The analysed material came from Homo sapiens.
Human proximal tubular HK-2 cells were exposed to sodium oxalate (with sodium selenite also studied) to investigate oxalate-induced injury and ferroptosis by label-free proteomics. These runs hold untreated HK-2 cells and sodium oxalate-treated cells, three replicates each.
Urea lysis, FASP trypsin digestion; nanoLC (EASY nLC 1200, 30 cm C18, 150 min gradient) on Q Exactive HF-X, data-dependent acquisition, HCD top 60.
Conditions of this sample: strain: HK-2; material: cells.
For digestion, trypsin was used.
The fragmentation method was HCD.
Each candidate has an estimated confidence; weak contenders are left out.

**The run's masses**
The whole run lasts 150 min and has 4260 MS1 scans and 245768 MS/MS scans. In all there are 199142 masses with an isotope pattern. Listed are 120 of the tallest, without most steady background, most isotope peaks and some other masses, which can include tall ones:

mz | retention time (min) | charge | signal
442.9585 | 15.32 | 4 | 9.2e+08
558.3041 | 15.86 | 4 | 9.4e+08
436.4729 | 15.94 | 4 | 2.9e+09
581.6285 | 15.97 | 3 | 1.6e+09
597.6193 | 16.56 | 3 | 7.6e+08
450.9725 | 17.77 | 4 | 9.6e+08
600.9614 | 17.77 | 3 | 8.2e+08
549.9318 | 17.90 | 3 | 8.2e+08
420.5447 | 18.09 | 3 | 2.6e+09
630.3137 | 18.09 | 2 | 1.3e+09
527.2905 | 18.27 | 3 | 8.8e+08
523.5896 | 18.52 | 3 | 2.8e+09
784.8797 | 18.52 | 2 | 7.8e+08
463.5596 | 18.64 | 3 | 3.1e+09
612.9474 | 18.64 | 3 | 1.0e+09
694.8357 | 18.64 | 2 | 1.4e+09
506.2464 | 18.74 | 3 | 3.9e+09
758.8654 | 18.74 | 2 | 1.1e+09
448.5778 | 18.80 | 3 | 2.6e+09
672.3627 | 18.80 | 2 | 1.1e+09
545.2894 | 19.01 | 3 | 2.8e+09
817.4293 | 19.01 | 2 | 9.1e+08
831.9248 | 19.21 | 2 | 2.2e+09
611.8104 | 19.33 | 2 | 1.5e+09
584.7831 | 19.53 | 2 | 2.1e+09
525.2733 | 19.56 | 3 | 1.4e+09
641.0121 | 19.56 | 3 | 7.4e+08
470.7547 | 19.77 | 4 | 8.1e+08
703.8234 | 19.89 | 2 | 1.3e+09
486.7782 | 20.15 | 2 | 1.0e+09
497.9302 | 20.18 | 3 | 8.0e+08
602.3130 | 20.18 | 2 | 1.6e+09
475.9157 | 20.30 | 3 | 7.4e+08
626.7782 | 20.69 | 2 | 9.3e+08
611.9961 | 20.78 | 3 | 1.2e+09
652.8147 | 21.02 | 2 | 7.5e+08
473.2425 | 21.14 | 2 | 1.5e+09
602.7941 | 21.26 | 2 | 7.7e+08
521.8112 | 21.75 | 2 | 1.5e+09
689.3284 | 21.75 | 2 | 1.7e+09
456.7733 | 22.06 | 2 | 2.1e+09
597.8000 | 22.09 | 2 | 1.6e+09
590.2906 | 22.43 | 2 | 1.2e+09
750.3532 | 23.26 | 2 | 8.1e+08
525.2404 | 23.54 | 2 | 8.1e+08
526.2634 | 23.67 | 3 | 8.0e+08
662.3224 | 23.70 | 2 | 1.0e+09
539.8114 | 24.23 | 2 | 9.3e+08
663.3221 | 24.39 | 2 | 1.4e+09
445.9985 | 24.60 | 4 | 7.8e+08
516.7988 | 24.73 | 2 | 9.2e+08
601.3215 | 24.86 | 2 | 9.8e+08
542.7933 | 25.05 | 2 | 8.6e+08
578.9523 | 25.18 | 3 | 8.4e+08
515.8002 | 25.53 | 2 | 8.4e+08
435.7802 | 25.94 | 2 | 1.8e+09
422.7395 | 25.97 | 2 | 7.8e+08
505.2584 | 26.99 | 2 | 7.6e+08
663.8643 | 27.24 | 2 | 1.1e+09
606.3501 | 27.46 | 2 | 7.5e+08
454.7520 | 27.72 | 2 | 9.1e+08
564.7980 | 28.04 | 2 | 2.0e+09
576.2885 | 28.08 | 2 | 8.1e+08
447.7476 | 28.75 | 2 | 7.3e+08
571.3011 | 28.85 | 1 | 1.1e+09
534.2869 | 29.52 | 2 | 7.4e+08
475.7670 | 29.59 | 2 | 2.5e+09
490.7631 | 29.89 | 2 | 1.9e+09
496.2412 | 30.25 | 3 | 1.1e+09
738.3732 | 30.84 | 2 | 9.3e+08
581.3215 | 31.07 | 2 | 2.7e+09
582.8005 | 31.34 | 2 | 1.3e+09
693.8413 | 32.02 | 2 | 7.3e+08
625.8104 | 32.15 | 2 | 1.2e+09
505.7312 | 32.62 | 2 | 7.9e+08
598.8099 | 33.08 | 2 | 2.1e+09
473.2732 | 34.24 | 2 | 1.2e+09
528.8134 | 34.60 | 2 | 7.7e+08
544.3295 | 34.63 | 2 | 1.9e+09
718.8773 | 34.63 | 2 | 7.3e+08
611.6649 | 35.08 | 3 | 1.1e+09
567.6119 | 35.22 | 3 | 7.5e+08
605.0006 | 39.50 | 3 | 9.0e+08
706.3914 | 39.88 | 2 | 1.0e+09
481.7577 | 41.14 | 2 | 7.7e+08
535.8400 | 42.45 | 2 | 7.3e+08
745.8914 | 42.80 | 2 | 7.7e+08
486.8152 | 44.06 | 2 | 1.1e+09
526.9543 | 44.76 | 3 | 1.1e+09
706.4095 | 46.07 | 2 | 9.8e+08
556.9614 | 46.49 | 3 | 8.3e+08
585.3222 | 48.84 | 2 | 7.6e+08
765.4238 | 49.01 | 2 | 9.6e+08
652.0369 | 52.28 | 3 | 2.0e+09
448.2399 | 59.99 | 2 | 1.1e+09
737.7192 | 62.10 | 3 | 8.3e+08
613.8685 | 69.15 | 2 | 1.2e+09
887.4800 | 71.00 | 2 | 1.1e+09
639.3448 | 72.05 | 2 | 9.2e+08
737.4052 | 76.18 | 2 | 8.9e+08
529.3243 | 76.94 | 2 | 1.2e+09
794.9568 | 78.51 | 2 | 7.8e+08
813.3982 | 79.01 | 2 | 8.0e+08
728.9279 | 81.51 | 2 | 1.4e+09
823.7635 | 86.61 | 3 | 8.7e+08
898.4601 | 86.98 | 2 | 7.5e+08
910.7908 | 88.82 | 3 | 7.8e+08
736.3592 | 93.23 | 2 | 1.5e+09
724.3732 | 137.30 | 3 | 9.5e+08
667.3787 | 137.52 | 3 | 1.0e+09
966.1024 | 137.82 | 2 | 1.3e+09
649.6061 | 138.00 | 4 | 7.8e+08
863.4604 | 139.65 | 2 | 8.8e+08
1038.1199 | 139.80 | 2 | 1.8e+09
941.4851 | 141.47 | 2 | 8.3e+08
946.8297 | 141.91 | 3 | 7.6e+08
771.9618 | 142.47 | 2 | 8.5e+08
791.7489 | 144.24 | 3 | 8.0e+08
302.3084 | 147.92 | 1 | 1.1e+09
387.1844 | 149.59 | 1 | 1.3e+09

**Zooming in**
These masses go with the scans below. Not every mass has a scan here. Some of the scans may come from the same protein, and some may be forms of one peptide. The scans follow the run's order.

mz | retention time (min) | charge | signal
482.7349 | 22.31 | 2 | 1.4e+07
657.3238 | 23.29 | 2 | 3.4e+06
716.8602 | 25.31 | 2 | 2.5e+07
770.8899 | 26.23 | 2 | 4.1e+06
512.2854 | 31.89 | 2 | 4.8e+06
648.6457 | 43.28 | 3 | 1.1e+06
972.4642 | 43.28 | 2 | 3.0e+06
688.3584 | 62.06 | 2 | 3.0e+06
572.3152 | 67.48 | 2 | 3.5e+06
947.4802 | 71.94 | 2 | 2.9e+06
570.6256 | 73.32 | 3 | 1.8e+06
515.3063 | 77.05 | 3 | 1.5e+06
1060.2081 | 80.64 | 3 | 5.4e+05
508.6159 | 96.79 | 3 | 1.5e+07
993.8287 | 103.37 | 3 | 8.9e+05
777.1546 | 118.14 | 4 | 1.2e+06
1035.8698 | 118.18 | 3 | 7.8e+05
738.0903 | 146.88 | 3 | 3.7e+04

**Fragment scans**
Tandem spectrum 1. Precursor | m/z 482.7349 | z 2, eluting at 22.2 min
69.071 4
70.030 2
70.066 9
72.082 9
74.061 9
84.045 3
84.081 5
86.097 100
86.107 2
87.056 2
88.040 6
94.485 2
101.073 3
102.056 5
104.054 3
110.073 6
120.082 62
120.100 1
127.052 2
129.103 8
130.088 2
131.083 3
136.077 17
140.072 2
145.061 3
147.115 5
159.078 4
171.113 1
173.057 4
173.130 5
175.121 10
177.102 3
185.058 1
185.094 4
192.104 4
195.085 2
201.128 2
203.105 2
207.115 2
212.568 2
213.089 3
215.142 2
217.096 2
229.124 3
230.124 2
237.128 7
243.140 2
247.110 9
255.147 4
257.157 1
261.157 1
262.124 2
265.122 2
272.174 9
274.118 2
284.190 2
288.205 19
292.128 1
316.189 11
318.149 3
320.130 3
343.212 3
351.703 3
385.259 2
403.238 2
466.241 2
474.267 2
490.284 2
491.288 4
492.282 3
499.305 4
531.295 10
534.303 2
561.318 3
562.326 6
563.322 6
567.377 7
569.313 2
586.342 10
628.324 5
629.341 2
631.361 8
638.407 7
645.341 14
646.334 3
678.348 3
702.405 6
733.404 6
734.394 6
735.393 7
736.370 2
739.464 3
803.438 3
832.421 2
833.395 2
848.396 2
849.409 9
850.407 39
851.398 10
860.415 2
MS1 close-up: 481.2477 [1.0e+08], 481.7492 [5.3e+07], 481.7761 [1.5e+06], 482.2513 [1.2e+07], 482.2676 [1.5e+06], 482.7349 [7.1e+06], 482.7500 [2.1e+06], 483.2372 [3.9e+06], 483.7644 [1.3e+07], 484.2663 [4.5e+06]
Rank 1: DGFNGADLR (95%)
Source protein: 26S proteasome regulatory subunit 10B (PSMC6, P62333)
Assigned peaks:
ion	m/z
imm(L/I)	86.097
imm(F)	120.082
y2	288.205
y6	645.341
y5	531.295
y1	175.121
y8	849.409
a1	88.040
y6-NH3	628.324
b2	173.057
a2	145.061
b3	320.130
y4-NH3^2+	229.124
y8-NH3	832.421
imm(N)	87.056
y4	474.267
y3	403.238
a3	292.128

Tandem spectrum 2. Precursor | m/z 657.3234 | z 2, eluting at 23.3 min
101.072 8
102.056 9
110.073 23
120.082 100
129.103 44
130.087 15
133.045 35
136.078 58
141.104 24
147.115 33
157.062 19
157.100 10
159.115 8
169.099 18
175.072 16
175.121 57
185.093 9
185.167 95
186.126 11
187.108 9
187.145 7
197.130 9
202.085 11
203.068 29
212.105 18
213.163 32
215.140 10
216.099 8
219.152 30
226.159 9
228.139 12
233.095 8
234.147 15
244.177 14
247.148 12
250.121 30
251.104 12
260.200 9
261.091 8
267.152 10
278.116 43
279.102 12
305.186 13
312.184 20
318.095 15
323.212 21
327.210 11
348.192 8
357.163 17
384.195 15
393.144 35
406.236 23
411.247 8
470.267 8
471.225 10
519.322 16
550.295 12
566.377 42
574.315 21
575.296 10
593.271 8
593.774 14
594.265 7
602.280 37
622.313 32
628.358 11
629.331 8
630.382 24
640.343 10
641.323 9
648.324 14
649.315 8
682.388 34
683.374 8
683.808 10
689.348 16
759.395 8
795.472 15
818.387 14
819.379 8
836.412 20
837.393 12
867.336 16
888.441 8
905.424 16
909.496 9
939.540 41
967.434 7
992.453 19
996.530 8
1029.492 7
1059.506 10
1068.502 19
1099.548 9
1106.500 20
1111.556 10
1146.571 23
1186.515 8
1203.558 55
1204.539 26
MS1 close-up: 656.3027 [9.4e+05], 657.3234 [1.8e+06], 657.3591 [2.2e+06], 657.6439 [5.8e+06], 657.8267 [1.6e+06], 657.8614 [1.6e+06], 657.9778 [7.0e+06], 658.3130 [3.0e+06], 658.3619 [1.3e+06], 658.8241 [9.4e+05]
Rank 1: SDDSNLYLTASK (99%)
Source protein: Ras-related protein Rab-34 (RAB34, Q9BZG1)
Assigned peaks:
ion	m/z
imm(Y)	136.078
y1-H2O	129.103
y6	682.388
y1	147.115
b2	203.068
y4	406.236
y5	519.322
a2	175.072
y2	234.147
y7	795.472
y1-NH3	130.087
b3	318.095
precursor-H2O^2+	648.324
y3	305.186
y10	1111.556
y8	909.496
y9	996.530

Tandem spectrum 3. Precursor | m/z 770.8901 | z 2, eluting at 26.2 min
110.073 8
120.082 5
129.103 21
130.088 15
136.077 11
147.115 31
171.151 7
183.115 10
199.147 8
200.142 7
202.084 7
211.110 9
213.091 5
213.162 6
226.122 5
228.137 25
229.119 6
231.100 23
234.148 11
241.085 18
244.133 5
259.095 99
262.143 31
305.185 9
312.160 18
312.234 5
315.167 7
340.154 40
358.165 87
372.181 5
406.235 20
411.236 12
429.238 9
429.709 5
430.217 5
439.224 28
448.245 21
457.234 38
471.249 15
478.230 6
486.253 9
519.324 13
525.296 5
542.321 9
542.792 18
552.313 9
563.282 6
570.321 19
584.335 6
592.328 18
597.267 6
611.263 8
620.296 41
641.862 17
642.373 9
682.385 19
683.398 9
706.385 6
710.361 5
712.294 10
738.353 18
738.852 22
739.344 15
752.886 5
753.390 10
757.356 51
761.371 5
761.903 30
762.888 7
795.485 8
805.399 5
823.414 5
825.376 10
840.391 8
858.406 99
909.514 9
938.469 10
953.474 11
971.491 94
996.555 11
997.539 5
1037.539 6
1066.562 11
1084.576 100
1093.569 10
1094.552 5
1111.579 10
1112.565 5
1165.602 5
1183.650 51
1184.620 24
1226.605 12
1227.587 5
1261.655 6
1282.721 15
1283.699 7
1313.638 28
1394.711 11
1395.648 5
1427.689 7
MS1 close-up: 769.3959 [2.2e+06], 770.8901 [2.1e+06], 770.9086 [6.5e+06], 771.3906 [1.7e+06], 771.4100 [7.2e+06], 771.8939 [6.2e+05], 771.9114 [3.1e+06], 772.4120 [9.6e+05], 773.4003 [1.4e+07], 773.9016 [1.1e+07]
Compared with scan 2, the neutral mass is about 227.13 Da heavier. The peaks in common include that scan's y1, y2, y3, y4, y5, y6, y8 and y10.
Rank 1: INSDDSNLYLTASK (99%)
Source protein: Ras-related protein Rab-34 (RAB34, Q9BZG1)
Assigned peaks:
ion	m/z
y1	147.115
y12	1313.638
b2	228.137
y1-H2O	129.103
y4	406.235
y6	682.385
y1-NH3	130.088
y5	519.324
y11	1226.605
y9	996.555
y2	234.148
imm(Y)	136.077
y10	1111.579
y10-H2O	1093.569
b2-NH3	211.110
y8	909.514
y3	305.185
b3	315.167
y13	1427.689
a2	200.142
y10-NH3	1094.552
Likely interfering peptide: EEVVLLTHGDSVDK (2+), giving b2 259.095, y2 262.143, b3 358.165, y4 448.245, b4 457.234, b5 570.321, y6 620.296, y7 757.356, y8 858.406, y9 971.491, y10 1084.576, y11 1183.650, y12 1282.721

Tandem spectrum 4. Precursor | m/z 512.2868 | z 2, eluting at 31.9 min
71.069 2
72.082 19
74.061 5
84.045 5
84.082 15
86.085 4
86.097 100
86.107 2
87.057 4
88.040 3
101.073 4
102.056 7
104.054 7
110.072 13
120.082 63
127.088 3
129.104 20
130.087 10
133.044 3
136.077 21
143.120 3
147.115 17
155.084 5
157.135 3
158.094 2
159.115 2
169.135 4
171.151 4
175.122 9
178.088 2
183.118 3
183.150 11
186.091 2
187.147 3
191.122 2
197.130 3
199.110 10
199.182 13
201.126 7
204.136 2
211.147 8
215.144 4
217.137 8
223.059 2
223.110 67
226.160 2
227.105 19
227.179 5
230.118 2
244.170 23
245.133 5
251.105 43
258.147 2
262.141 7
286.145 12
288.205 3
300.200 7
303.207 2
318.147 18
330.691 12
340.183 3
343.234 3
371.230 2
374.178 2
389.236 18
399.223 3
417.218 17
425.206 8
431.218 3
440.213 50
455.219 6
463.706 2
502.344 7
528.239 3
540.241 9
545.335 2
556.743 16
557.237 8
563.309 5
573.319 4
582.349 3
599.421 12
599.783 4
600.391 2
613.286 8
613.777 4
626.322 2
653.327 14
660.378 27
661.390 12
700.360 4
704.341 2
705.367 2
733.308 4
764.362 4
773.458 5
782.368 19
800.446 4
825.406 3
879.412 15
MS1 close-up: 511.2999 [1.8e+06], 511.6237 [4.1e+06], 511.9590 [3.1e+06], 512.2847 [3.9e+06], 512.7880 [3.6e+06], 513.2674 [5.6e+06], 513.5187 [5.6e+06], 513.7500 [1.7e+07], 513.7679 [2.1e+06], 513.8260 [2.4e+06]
Rank 1: SYLPGYVPK (98%)
Source protein: Large ribosomal subunit protein bL21m (MRPL21, Q7Z2W9)
Assigned peaks:
ion	m/z
imm(L/I)	86.097
a2	223.110
b2	251.105
y6	660.378
y2	244.170
imm(Y)	136.077
y1-H2O	129.104
imm(V)	72.082
internal PGY	318.147
y1	147.115
internal PGYV	417.218
imm(K-NH3)	84.082
y6^2+	330.691
y1-NH3	130.087
y5	563.309
y7	773.458
y3	343.234

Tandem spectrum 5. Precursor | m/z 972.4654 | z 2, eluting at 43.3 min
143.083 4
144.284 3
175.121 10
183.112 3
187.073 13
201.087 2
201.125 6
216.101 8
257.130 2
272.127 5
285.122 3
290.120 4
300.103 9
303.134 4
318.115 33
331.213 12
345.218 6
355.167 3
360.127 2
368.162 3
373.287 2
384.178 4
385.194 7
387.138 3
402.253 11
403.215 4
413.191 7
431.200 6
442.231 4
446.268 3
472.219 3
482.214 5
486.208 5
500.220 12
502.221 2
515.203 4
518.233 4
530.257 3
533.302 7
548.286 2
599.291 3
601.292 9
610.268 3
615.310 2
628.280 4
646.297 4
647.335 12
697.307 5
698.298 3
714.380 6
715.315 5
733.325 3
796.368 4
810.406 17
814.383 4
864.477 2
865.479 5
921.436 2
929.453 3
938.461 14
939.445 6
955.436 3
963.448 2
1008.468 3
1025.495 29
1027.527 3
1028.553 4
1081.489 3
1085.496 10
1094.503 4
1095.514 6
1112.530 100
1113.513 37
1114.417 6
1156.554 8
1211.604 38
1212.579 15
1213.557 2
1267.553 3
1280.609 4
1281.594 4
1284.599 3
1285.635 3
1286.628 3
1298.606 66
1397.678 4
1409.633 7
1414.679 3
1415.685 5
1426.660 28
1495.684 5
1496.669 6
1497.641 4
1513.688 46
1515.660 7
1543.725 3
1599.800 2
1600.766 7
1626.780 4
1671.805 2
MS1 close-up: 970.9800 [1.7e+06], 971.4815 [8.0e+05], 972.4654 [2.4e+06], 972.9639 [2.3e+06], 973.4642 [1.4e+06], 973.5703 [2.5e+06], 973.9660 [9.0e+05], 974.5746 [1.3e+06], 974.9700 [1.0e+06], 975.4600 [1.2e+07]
Rank 1: EGMLSQSVSSQYNMAGVR (99%)
Source protein: Methylosome subunit pICln (CLNS1A, P54105)
Assigned peaks:
ion	m/z
y10	1112.530
y12	1298.606
y11	1211.604
b3	318.115
y9	1025.495
y7	810.406
y8	938.461
b2	187.073
y6	647.335
b5-H2O	500.220
y3	331.213
y4	402.253
y1	175.121
b3-H2O	300.103
internal SQ	216.101
b4-H2O	413.191
y5	533.302
y14-NH3	1496.669
b4	431.200
y10-NH3	1095.514
internal LS	201.125
b7-H2O	715.315
y14-H2O	1495.684
internal SQS	303.134
y12-NH3	1281.594
b5	518.233
y15	1626.780
b8-H2O	814.383
a3	290.120
b6-H2O	628.280
y10-H2O	1094.503
y12-H2O	1280.609
b6	646.297
b7	733.325
internal SQS-H2O	285.122
y9-NH3	1008.468
precursor-H2O^2+	963.448
y8-NH3	921.436

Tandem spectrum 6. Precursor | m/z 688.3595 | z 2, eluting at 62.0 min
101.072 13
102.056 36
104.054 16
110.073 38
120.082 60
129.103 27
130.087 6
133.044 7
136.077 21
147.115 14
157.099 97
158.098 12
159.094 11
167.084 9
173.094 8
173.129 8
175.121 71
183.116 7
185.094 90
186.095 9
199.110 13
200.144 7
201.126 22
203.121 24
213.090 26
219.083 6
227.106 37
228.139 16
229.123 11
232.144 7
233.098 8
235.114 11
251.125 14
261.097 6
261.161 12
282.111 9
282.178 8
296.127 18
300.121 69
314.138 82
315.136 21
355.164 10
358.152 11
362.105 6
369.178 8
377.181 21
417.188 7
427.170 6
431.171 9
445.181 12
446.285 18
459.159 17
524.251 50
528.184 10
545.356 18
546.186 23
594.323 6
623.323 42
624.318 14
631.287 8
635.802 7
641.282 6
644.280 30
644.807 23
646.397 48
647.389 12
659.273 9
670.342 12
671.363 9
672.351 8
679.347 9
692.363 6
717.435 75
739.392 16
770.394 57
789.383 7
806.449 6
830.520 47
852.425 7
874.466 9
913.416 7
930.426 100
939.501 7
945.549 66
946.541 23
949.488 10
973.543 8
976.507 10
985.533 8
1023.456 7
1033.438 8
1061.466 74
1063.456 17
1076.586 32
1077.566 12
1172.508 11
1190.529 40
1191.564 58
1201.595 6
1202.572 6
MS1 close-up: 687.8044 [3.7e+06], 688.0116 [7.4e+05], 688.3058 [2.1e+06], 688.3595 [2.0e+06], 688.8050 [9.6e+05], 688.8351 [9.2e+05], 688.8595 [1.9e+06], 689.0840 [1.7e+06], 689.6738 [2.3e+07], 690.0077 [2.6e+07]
Rank 1: SPDMDLATVSALR (99%)
Source protein: Pyrroline-5-carboxylate reductase 1, mitochondrial (PYCR1, P32322)
Assigned peaks:
ion	m/z
b9	930.426
a2	157.099
b2	185.094
y7	717.435
y1	175.121
b3	300.121
y9	945.549
y6	646.397
y8	830.520
y10	1076.586
b5	546.186
internal PDMD	459.159
imm(M)	104.054
b5-H2O	528.184
precursor-H2O^2+	679.347
b6	659.273
b4	431.171
b2-H2O	167.084
b3-H2O	282.111
a6	631.287
internal DMD	362.105
b12	1201.595

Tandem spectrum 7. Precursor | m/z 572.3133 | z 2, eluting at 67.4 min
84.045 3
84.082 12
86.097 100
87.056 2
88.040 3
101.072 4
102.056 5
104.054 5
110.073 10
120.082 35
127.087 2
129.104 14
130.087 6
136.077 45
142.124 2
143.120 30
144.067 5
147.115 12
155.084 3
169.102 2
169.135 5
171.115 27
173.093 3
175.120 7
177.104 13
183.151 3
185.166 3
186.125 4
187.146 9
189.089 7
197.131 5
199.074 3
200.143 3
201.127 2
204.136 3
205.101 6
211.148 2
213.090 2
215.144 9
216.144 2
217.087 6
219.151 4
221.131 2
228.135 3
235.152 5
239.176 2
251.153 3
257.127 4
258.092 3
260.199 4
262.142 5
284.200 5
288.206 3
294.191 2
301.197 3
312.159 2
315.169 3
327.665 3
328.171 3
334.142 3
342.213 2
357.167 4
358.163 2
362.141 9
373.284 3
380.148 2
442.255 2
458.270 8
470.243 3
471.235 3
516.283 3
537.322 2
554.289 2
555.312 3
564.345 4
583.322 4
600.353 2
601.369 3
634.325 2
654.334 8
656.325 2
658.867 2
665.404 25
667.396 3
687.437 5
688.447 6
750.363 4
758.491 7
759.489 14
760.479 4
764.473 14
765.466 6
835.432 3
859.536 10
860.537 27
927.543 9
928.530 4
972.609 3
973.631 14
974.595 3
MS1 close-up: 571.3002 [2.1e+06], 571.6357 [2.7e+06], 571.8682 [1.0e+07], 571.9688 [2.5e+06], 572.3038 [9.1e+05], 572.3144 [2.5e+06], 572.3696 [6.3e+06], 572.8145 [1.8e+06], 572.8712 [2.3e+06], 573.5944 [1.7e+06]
Rank 1: DTYVTYLIR (85%)
Source protein: Receptor-type tyrosine-protein phosphatase eta (PTPRJ, Q12913)
Assigned peaks:
ion	m/z
imm(L/I)	86.097
imm(Y)	136.077
y5	665.404
y6	764.473
b3-H2O	362.141
y7	927.543
y1	175.120
a2	189.089
b2	217.087
a1	88.040
y2	288.206
b2-H2O	199.074
b3	380.148

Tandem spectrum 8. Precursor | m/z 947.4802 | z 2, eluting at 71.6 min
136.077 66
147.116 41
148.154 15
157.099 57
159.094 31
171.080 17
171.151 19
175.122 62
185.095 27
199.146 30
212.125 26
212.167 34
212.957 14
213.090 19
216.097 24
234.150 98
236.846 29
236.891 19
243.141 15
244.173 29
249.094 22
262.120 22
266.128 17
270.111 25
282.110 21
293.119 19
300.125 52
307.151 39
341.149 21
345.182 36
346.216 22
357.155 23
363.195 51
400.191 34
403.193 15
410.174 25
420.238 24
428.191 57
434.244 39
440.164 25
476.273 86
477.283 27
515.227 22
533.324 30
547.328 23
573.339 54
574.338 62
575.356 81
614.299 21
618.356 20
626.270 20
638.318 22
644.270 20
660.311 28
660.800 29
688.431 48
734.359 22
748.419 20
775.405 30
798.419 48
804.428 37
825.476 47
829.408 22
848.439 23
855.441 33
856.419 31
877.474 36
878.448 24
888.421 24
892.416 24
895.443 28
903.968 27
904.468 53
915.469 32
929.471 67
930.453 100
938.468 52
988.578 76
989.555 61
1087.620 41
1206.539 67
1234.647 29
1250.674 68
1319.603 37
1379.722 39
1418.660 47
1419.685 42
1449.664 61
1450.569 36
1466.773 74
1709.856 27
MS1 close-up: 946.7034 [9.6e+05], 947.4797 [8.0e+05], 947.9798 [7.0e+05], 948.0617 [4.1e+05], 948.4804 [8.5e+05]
Rank 1: SPDGASEYVYHLVIESK (99%)
Source protein: Receptor-type tyrosine-protein phosphatase eta (PTPRJ, Q12913)
Assigned peaks:
ion	m/z
y2	234.150
y4	476.273
y5	575.356
y12	1466.773
y10	1250.674
b11	1206.539
imm(Y)	136.077
a2	157.099
y16^2+ isotope	904.468
precursor-H2O^2+	938.468
b3	300.125
y3	363.195
y6	688.431
b13	1418.660
y7	825.476
y9	1087.620
y1	147.116
y11	1379.722
b12	1319.603
y3-H2O	345.182
y15^2+	855.441
y16-NH3^2+	895.443
b12^2+	660.311
b2	185.095
y16^2+	903.968
y15	1709.856
b5-H2O	410.174
internal PDG	270.111
b3-H2O	282.110
internal PDGA	341.149
b7	644.270

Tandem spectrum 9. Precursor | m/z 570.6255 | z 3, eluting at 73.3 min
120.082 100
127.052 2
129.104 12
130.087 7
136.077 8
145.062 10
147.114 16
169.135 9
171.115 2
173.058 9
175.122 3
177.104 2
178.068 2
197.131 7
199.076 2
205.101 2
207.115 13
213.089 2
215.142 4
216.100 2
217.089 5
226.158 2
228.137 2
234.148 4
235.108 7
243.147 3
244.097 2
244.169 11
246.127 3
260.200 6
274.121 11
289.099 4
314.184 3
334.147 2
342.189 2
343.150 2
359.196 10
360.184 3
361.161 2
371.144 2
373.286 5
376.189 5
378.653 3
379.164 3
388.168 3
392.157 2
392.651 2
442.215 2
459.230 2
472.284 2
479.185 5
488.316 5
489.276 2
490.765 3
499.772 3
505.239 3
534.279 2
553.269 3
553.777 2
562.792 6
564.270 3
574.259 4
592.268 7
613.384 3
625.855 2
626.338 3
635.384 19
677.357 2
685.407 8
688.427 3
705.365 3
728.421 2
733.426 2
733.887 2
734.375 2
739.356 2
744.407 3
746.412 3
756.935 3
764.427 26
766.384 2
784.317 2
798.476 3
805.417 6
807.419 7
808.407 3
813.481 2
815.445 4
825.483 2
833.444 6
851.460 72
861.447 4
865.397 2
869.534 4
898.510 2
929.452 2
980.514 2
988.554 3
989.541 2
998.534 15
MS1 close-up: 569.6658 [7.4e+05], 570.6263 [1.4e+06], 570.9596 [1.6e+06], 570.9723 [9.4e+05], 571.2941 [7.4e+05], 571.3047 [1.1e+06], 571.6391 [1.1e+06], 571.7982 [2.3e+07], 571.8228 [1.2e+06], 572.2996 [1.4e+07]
Against scan 8, this peptide measures about 184.09 Da lighter. Shared peaks include scan 8's y1, y2, y6 and y7.
Rank 1: DGASEYVYHLVIESK (90%)
Source protein: Receptor-type tyrosine-protein phosphatase eta (PTPRJ, Q12913)
Assigned peaks:
ion	m/z
y1	147.114
y1-H2O	129.104
a2	145.062
b2	173.058
imm(Y)	136.077
y1-NH3	130.087
y2	234.148
y8	988.554
y6	688.427
y12^2+	733.887
y7	825.483
y10^2+	625.855
b3	244.097
a3	216.100

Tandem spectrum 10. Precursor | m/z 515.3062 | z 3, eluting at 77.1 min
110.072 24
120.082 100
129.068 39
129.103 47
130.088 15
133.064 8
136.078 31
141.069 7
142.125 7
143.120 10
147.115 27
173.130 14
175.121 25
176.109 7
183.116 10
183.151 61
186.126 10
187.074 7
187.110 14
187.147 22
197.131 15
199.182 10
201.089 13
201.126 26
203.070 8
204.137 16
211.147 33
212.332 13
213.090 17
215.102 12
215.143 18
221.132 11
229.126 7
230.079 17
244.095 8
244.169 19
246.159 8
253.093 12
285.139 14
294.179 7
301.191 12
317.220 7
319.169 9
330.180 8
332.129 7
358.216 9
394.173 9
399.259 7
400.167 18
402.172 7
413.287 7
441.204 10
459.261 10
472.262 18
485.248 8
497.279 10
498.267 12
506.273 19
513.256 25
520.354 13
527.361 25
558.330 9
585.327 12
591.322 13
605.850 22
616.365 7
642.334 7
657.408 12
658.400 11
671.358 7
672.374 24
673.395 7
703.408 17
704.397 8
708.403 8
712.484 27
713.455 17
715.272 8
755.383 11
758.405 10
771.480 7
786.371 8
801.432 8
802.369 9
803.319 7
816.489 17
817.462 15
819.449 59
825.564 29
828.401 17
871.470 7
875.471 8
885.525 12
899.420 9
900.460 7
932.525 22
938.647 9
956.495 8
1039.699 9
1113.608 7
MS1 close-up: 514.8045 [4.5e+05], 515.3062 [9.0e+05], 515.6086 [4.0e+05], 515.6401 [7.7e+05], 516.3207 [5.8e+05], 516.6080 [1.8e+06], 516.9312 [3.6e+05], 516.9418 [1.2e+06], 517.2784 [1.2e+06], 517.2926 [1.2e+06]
Rank 1: GADNFTLLGKPLLGK (99%)
Source protein: Large ribosomal subunit protein bL21m (MRPL21, Q7Z2W9)
Assigned peaks:
ion	m/z
imm(F)	120.082
y1-H2O	129.103
b2	129.068
y8	825.564
y7	712.484
y1	147.115
y5	527.361
y2	204.137
y1-NH3	130.088
y2-NH3	187.110
y10^2+	520.354
y2-H2O	186.126
y10	1039.699
y9	938.647
b3	244.095
y3	317.220
y8^2+	413.287

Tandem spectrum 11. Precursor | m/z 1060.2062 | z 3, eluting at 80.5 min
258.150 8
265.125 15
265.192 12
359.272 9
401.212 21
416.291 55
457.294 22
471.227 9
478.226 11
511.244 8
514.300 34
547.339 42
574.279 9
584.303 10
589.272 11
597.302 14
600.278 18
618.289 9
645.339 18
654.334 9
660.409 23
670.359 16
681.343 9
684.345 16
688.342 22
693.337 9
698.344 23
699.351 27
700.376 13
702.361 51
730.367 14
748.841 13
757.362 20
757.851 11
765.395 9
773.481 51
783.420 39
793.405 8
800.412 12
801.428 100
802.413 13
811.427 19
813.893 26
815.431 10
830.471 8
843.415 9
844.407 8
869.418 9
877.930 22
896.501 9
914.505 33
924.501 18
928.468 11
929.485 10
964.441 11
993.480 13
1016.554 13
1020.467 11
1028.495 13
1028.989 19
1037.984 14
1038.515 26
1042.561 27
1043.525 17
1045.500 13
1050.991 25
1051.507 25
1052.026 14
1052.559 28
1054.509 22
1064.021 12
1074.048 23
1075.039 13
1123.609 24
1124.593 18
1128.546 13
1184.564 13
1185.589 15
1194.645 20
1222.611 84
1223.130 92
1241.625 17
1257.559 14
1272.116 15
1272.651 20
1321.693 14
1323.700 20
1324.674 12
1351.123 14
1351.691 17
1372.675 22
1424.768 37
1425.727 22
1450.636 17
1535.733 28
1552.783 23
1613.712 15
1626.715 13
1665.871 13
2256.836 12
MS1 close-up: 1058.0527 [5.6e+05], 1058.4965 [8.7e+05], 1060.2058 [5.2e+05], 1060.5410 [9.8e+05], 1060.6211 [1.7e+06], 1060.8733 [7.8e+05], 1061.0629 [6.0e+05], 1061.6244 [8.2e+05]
Rank 1: AKDYPAHTEEDKQIQTEAAQLLTSFSEK (90%)
Source protein: Regulator of microtubule dynamics protein 1 (RMDN1, Q96DB5)
Assigned peaks:
ion	m/z
y9	1052.559
y14-NH3	1535.733
b14^2+	813.893
y10	1123.609
y14	1552.783
y6	698.344
precursor-NH3^3+	1054.509
b15^2+	877.930
y11	1194.645
y12	1323.700
b13^2+	757.362
y7	811.427
b18^2+ isotope	1028.989
y8	924.501
b11	1257.559
y5	597.302
y19-NH3^2+	1075.039
b18^2+	1028.495
b13-NH3^2+	748.841
y15	1665.871
b21^2+	1184.564
b19^2+	1064.021
b4	478.226
b16^2+	928.468
b12^2+	693.337
b15-NH3^2+	869.418
y2-H2O	258.150
y7-H2O	793.405

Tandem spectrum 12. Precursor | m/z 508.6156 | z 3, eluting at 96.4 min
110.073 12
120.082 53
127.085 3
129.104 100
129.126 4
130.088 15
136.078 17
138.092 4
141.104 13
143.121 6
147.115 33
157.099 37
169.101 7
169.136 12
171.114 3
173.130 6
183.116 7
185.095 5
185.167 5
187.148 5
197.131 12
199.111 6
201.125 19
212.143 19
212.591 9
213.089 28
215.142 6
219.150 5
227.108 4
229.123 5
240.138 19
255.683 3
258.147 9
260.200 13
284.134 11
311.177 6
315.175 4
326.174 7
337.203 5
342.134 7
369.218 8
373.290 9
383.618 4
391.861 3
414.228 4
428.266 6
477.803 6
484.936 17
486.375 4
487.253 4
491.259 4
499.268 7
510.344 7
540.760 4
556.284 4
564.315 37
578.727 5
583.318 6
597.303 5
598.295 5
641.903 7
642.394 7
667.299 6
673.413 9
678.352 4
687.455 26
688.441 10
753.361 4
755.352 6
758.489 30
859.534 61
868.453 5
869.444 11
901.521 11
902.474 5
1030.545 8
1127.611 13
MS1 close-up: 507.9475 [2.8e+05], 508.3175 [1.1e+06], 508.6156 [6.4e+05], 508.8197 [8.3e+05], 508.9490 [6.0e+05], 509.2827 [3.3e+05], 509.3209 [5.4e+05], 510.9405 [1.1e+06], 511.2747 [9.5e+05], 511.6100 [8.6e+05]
Rank 1: APDLPEDLYHLIK (99%)
Source protein: Small ribosomal subunit protein uS15 (RPS13, P62277)
Assigned peaks:
ion	m/z
y1-H2O	129.104
y9^2+	564.315
y1	147.115
imm(Y)	136.078
y12^3+	484.936
y1-NH3	130.088
a2	141.104
y2	260.200
y9	1127.611
imm(H)	110.073
y7	901.521
y3	373.290
y5	673.413
y8	1030.545
y4	510.344
b2	169.101
internal PDL	326.174
internal PED	342.134
internal PDLPED	667.299
y5^2+	337.203
y3^2+	187.148
y11^2+	678.352

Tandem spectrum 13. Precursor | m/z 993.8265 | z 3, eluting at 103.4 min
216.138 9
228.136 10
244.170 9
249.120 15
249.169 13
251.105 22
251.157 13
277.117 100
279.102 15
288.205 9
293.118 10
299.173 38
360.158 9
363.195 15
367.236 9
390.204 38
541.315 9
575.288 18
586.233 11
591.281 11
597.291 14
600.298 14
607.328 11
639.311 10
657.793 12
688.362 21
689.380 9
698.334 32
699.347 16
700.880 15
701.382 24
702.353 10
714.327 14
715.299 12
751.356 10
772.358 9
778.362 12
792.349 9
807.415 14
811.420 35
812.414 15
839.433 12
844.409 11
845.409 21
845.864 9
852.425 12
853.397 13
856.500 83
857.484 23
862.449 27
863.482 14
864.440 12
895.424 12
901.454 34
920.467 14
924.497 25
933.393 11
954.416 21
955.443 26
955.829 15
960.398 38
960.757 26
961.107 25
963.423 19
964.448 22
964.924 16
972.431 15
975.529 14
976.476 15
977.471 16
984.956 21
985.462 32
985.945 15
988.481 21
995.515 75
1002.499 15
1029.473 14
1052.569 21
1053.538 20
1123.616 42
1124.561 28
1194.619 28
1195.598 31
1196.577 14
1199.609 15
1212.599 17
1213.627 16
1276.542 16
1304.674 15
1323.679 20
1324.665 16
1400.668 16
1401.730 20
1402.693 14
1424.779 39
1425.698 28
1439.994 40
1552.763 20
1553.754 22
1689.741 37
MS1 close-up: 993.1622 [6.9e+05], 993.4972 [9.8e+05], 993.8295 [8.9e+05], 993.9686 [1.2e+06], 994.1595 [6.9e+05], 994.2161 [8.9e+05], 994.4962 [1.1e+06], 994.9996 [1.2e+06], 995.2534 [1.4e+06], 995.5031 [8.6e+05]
Relative to scan 11, the neutral mass is about 199.14 Da lighter. Recurring here: that scan's y6, y7, y8, y9, y10, y11, y12 and y14. Moved by the same mass, divided by the ion's charge: scan 11's b13^2+ to 657.793 (b11^2+ here), b14^2+ to 714.327 (b12^2+ here), b15^2+ to 778.362 (b13^2+ here), b19^2+ to 964.448 (b17^2+ here).
Rank 1: DYPAHTEEDKQIQTEAAQLLTSFSEK (90%)
Source protein: Regulator of microtubule dynamics protein 1 (RMDN1, Q96DB5)
Assigned peaks:
ion	m/z
y10	1123.616
y7	811.420
y6	698.334
y11	1194.619
b17-H2O^2+	955.443
y8	924.497
a2	251.105
b17^2+	964.448
y14 isotope	1553.754
y9	1052.569
y12	1323.679
y14	1552.763
b2	279.102
y5	597.291
b12^2+	714.327
b11^2+	657.793
b13^2+	778.362

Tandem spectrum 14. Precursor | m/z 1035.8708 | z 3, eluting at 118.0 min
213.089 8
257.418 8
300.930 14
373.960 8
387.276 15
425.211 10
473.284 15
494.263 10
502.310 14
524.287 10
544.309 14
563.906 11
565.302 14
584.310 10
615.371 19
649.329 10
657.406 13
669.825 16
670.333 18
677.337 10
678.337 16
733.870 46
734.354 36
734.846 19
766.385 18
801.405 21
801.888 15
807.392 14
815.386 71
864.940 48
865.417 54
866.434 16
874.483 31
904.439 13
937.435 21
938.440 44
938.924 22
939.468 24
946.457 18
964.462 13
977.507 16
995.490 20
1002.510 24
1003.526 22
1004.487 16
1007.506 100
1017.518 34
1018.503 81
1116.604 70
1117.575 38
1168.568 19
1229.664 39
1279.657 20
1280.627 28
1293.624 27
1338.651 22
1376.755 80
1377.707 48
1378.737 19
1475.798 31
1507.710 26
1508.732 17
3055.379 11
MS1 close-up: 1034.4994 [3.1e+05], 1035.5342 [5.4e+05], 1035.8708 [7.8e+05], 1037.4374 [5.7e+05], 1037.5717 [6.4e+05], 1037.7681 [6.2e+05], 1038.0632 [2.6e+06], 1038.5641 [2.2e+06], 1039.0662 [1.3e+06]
Rank 1: MHRPLMVQTEDQYVFLNQC(+57.02)VLDIVR at M+1 (90%)
Source protein: Receptor-type tyrosine-protein phosphatase eta (PTPRJ, Q12913)
Assigned peaks:
ion	m/z
y11	1376.755
b13^2+	815.386
y9	1116.604
b15^2+	938.440
y10	1229.664
y7	874.483
y12	1475.798
b21-NH3^2+	1293.624
b11	1338.651
y5	615.371
b6	766.385
b11^2+ isotope	670.333
b11^2+	669.825
y3	387.276
y4	502.310
b3	425.211

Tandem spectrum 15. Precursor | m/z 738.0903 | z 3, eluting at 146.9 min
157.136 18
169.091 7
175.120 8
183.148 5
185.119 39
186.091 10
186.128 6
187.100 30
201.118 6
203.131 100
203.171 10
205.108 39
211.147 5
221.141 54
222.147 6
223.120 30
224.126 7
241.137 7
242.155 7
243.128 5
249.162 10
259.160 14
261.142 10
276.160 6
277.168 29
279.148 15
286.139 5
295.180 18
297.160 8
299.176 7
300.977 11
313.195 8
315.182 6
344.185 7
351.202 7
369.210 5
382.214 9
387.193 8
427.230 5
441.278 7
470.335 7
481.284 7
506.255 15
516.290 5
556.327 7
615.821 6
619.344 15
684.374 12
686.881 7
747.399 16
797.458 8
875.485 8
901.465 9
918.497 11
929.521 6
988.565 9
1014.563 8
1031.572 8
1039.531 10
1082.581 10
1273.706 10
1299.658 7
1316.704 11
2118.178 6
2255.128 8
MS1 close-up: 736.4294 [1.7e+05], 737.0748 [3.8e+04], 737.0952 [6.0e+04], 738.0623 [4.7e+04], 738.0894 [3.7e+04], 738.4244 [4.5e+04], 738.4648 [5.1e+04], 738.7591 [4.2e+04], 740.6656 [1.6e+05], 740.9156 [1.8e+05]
Rank 1: ALQSVGQIVGEVLK(+43.01)QLTEEK (90%)
Source protein: 26S proteasome regulatory subunit 10B (PSMC6, P62333)
Assigned peaks:
ion	m/z
a2	157.136
b3-H2O	295.180
y6	747.399
y4	506.255
y5	619.344
b7	684.374
y11	1316.704
y7	918.497
b11	1082.581
b4-H2O	382.214
y7-NH3	901.465
b8	797.458
y18^2+	1014.563
b3	313.195
y3-H2O	387.193
y8	1031.572
y11-NH3	1299.658
internal GQI	299.176
internal LTE	344.185
b5-H2O	481.284
y2	276.160
y8^2+	516.290

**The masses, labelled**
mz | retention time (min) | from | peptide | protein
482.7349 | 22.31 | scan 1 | DGFNGADLR | PSMC6
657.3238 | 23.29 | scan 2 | SDDSNLYLTASK | RAB34
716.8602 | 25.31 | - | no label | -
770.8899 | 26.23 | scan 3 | INSDDSNLYLTASK | RAB34
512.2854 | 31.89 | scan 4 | SYLPGYVPK | MRPL21
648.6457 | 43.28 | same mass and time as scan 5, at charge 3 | EGMLSQSVSSQYNMAGVR | CLNS1A
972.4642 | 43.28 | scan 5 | EGMLSQSVSSQYNMAGVR | CLNS1A
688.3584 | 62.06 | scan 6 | SPDMDLATVSALR | PYCR1
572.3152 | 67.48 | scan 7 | DTYVTYLIR | PTPRJ
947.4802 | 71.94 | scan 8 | SPDGASEYVYHLVIESK | PTPRJ
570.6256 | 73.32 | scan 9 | DGASEYVYHLVIESK | PTPRJ
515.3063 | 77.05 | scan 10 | GADNFTLLGKPLLGK | MRPL21
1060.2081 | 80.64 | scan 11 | AKDYPAHTEEDKQIQTEAAQLLTSFSEK | RMDN1
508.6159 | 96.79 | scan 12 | APDLPEDLYHLIK | RPS13
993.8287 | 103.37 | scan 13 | DYPAHTEEDKQIQTEAAQLLTSFSEK | RMDN1
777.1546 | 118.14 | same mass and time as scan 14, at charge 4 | MHRPLMVQTEDQYVFLNQC(+57.02)VLDIVR at M+1 | PTPRJ
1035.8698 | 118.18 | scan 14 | MHRPLMVQTEDQYVFLNQC(+57.02)VLDIVR at M+1 | PTPRJ
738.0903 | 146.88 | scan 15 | ALQSVGQIVGEVLK(+43.01)QLTEEK | PSMC6

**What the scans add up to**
- Scans 1 and 15: 2 peptides of 26S proteasome regulatory subunit 10B (PSMC6, P62333). These scans cover residues 49-68 and 336-344 of its 389 residues.
- Scans 2 and 3: 2 peptides of Ras-related protein Rab-34 (RAB34, Q9BZG1). These scans cover residues 239-252 of its 259 residues.
- Scans 4 and 10: 2 peptides of Large ribosomal subunit protein bL21m (MRPL21, Q7Z2W9). These scans cover residues 45-53 and 137-151 of its 205 residues.
- Scans 7, 8, 9 and 14: 4 peptides of Receptor-type tyrosine-protein phosphatase eta (PTPRJ, Q12913). These scans cover residues 562-578, 880-888 and 1276-1300 of its 1337 residues.
- Scans 11 and 13: 2 peptides of Regulator of microtubule dynamics protein 1 (RMDN1, Q96DB5). These scans cover residues 286-313 of its 314 residues.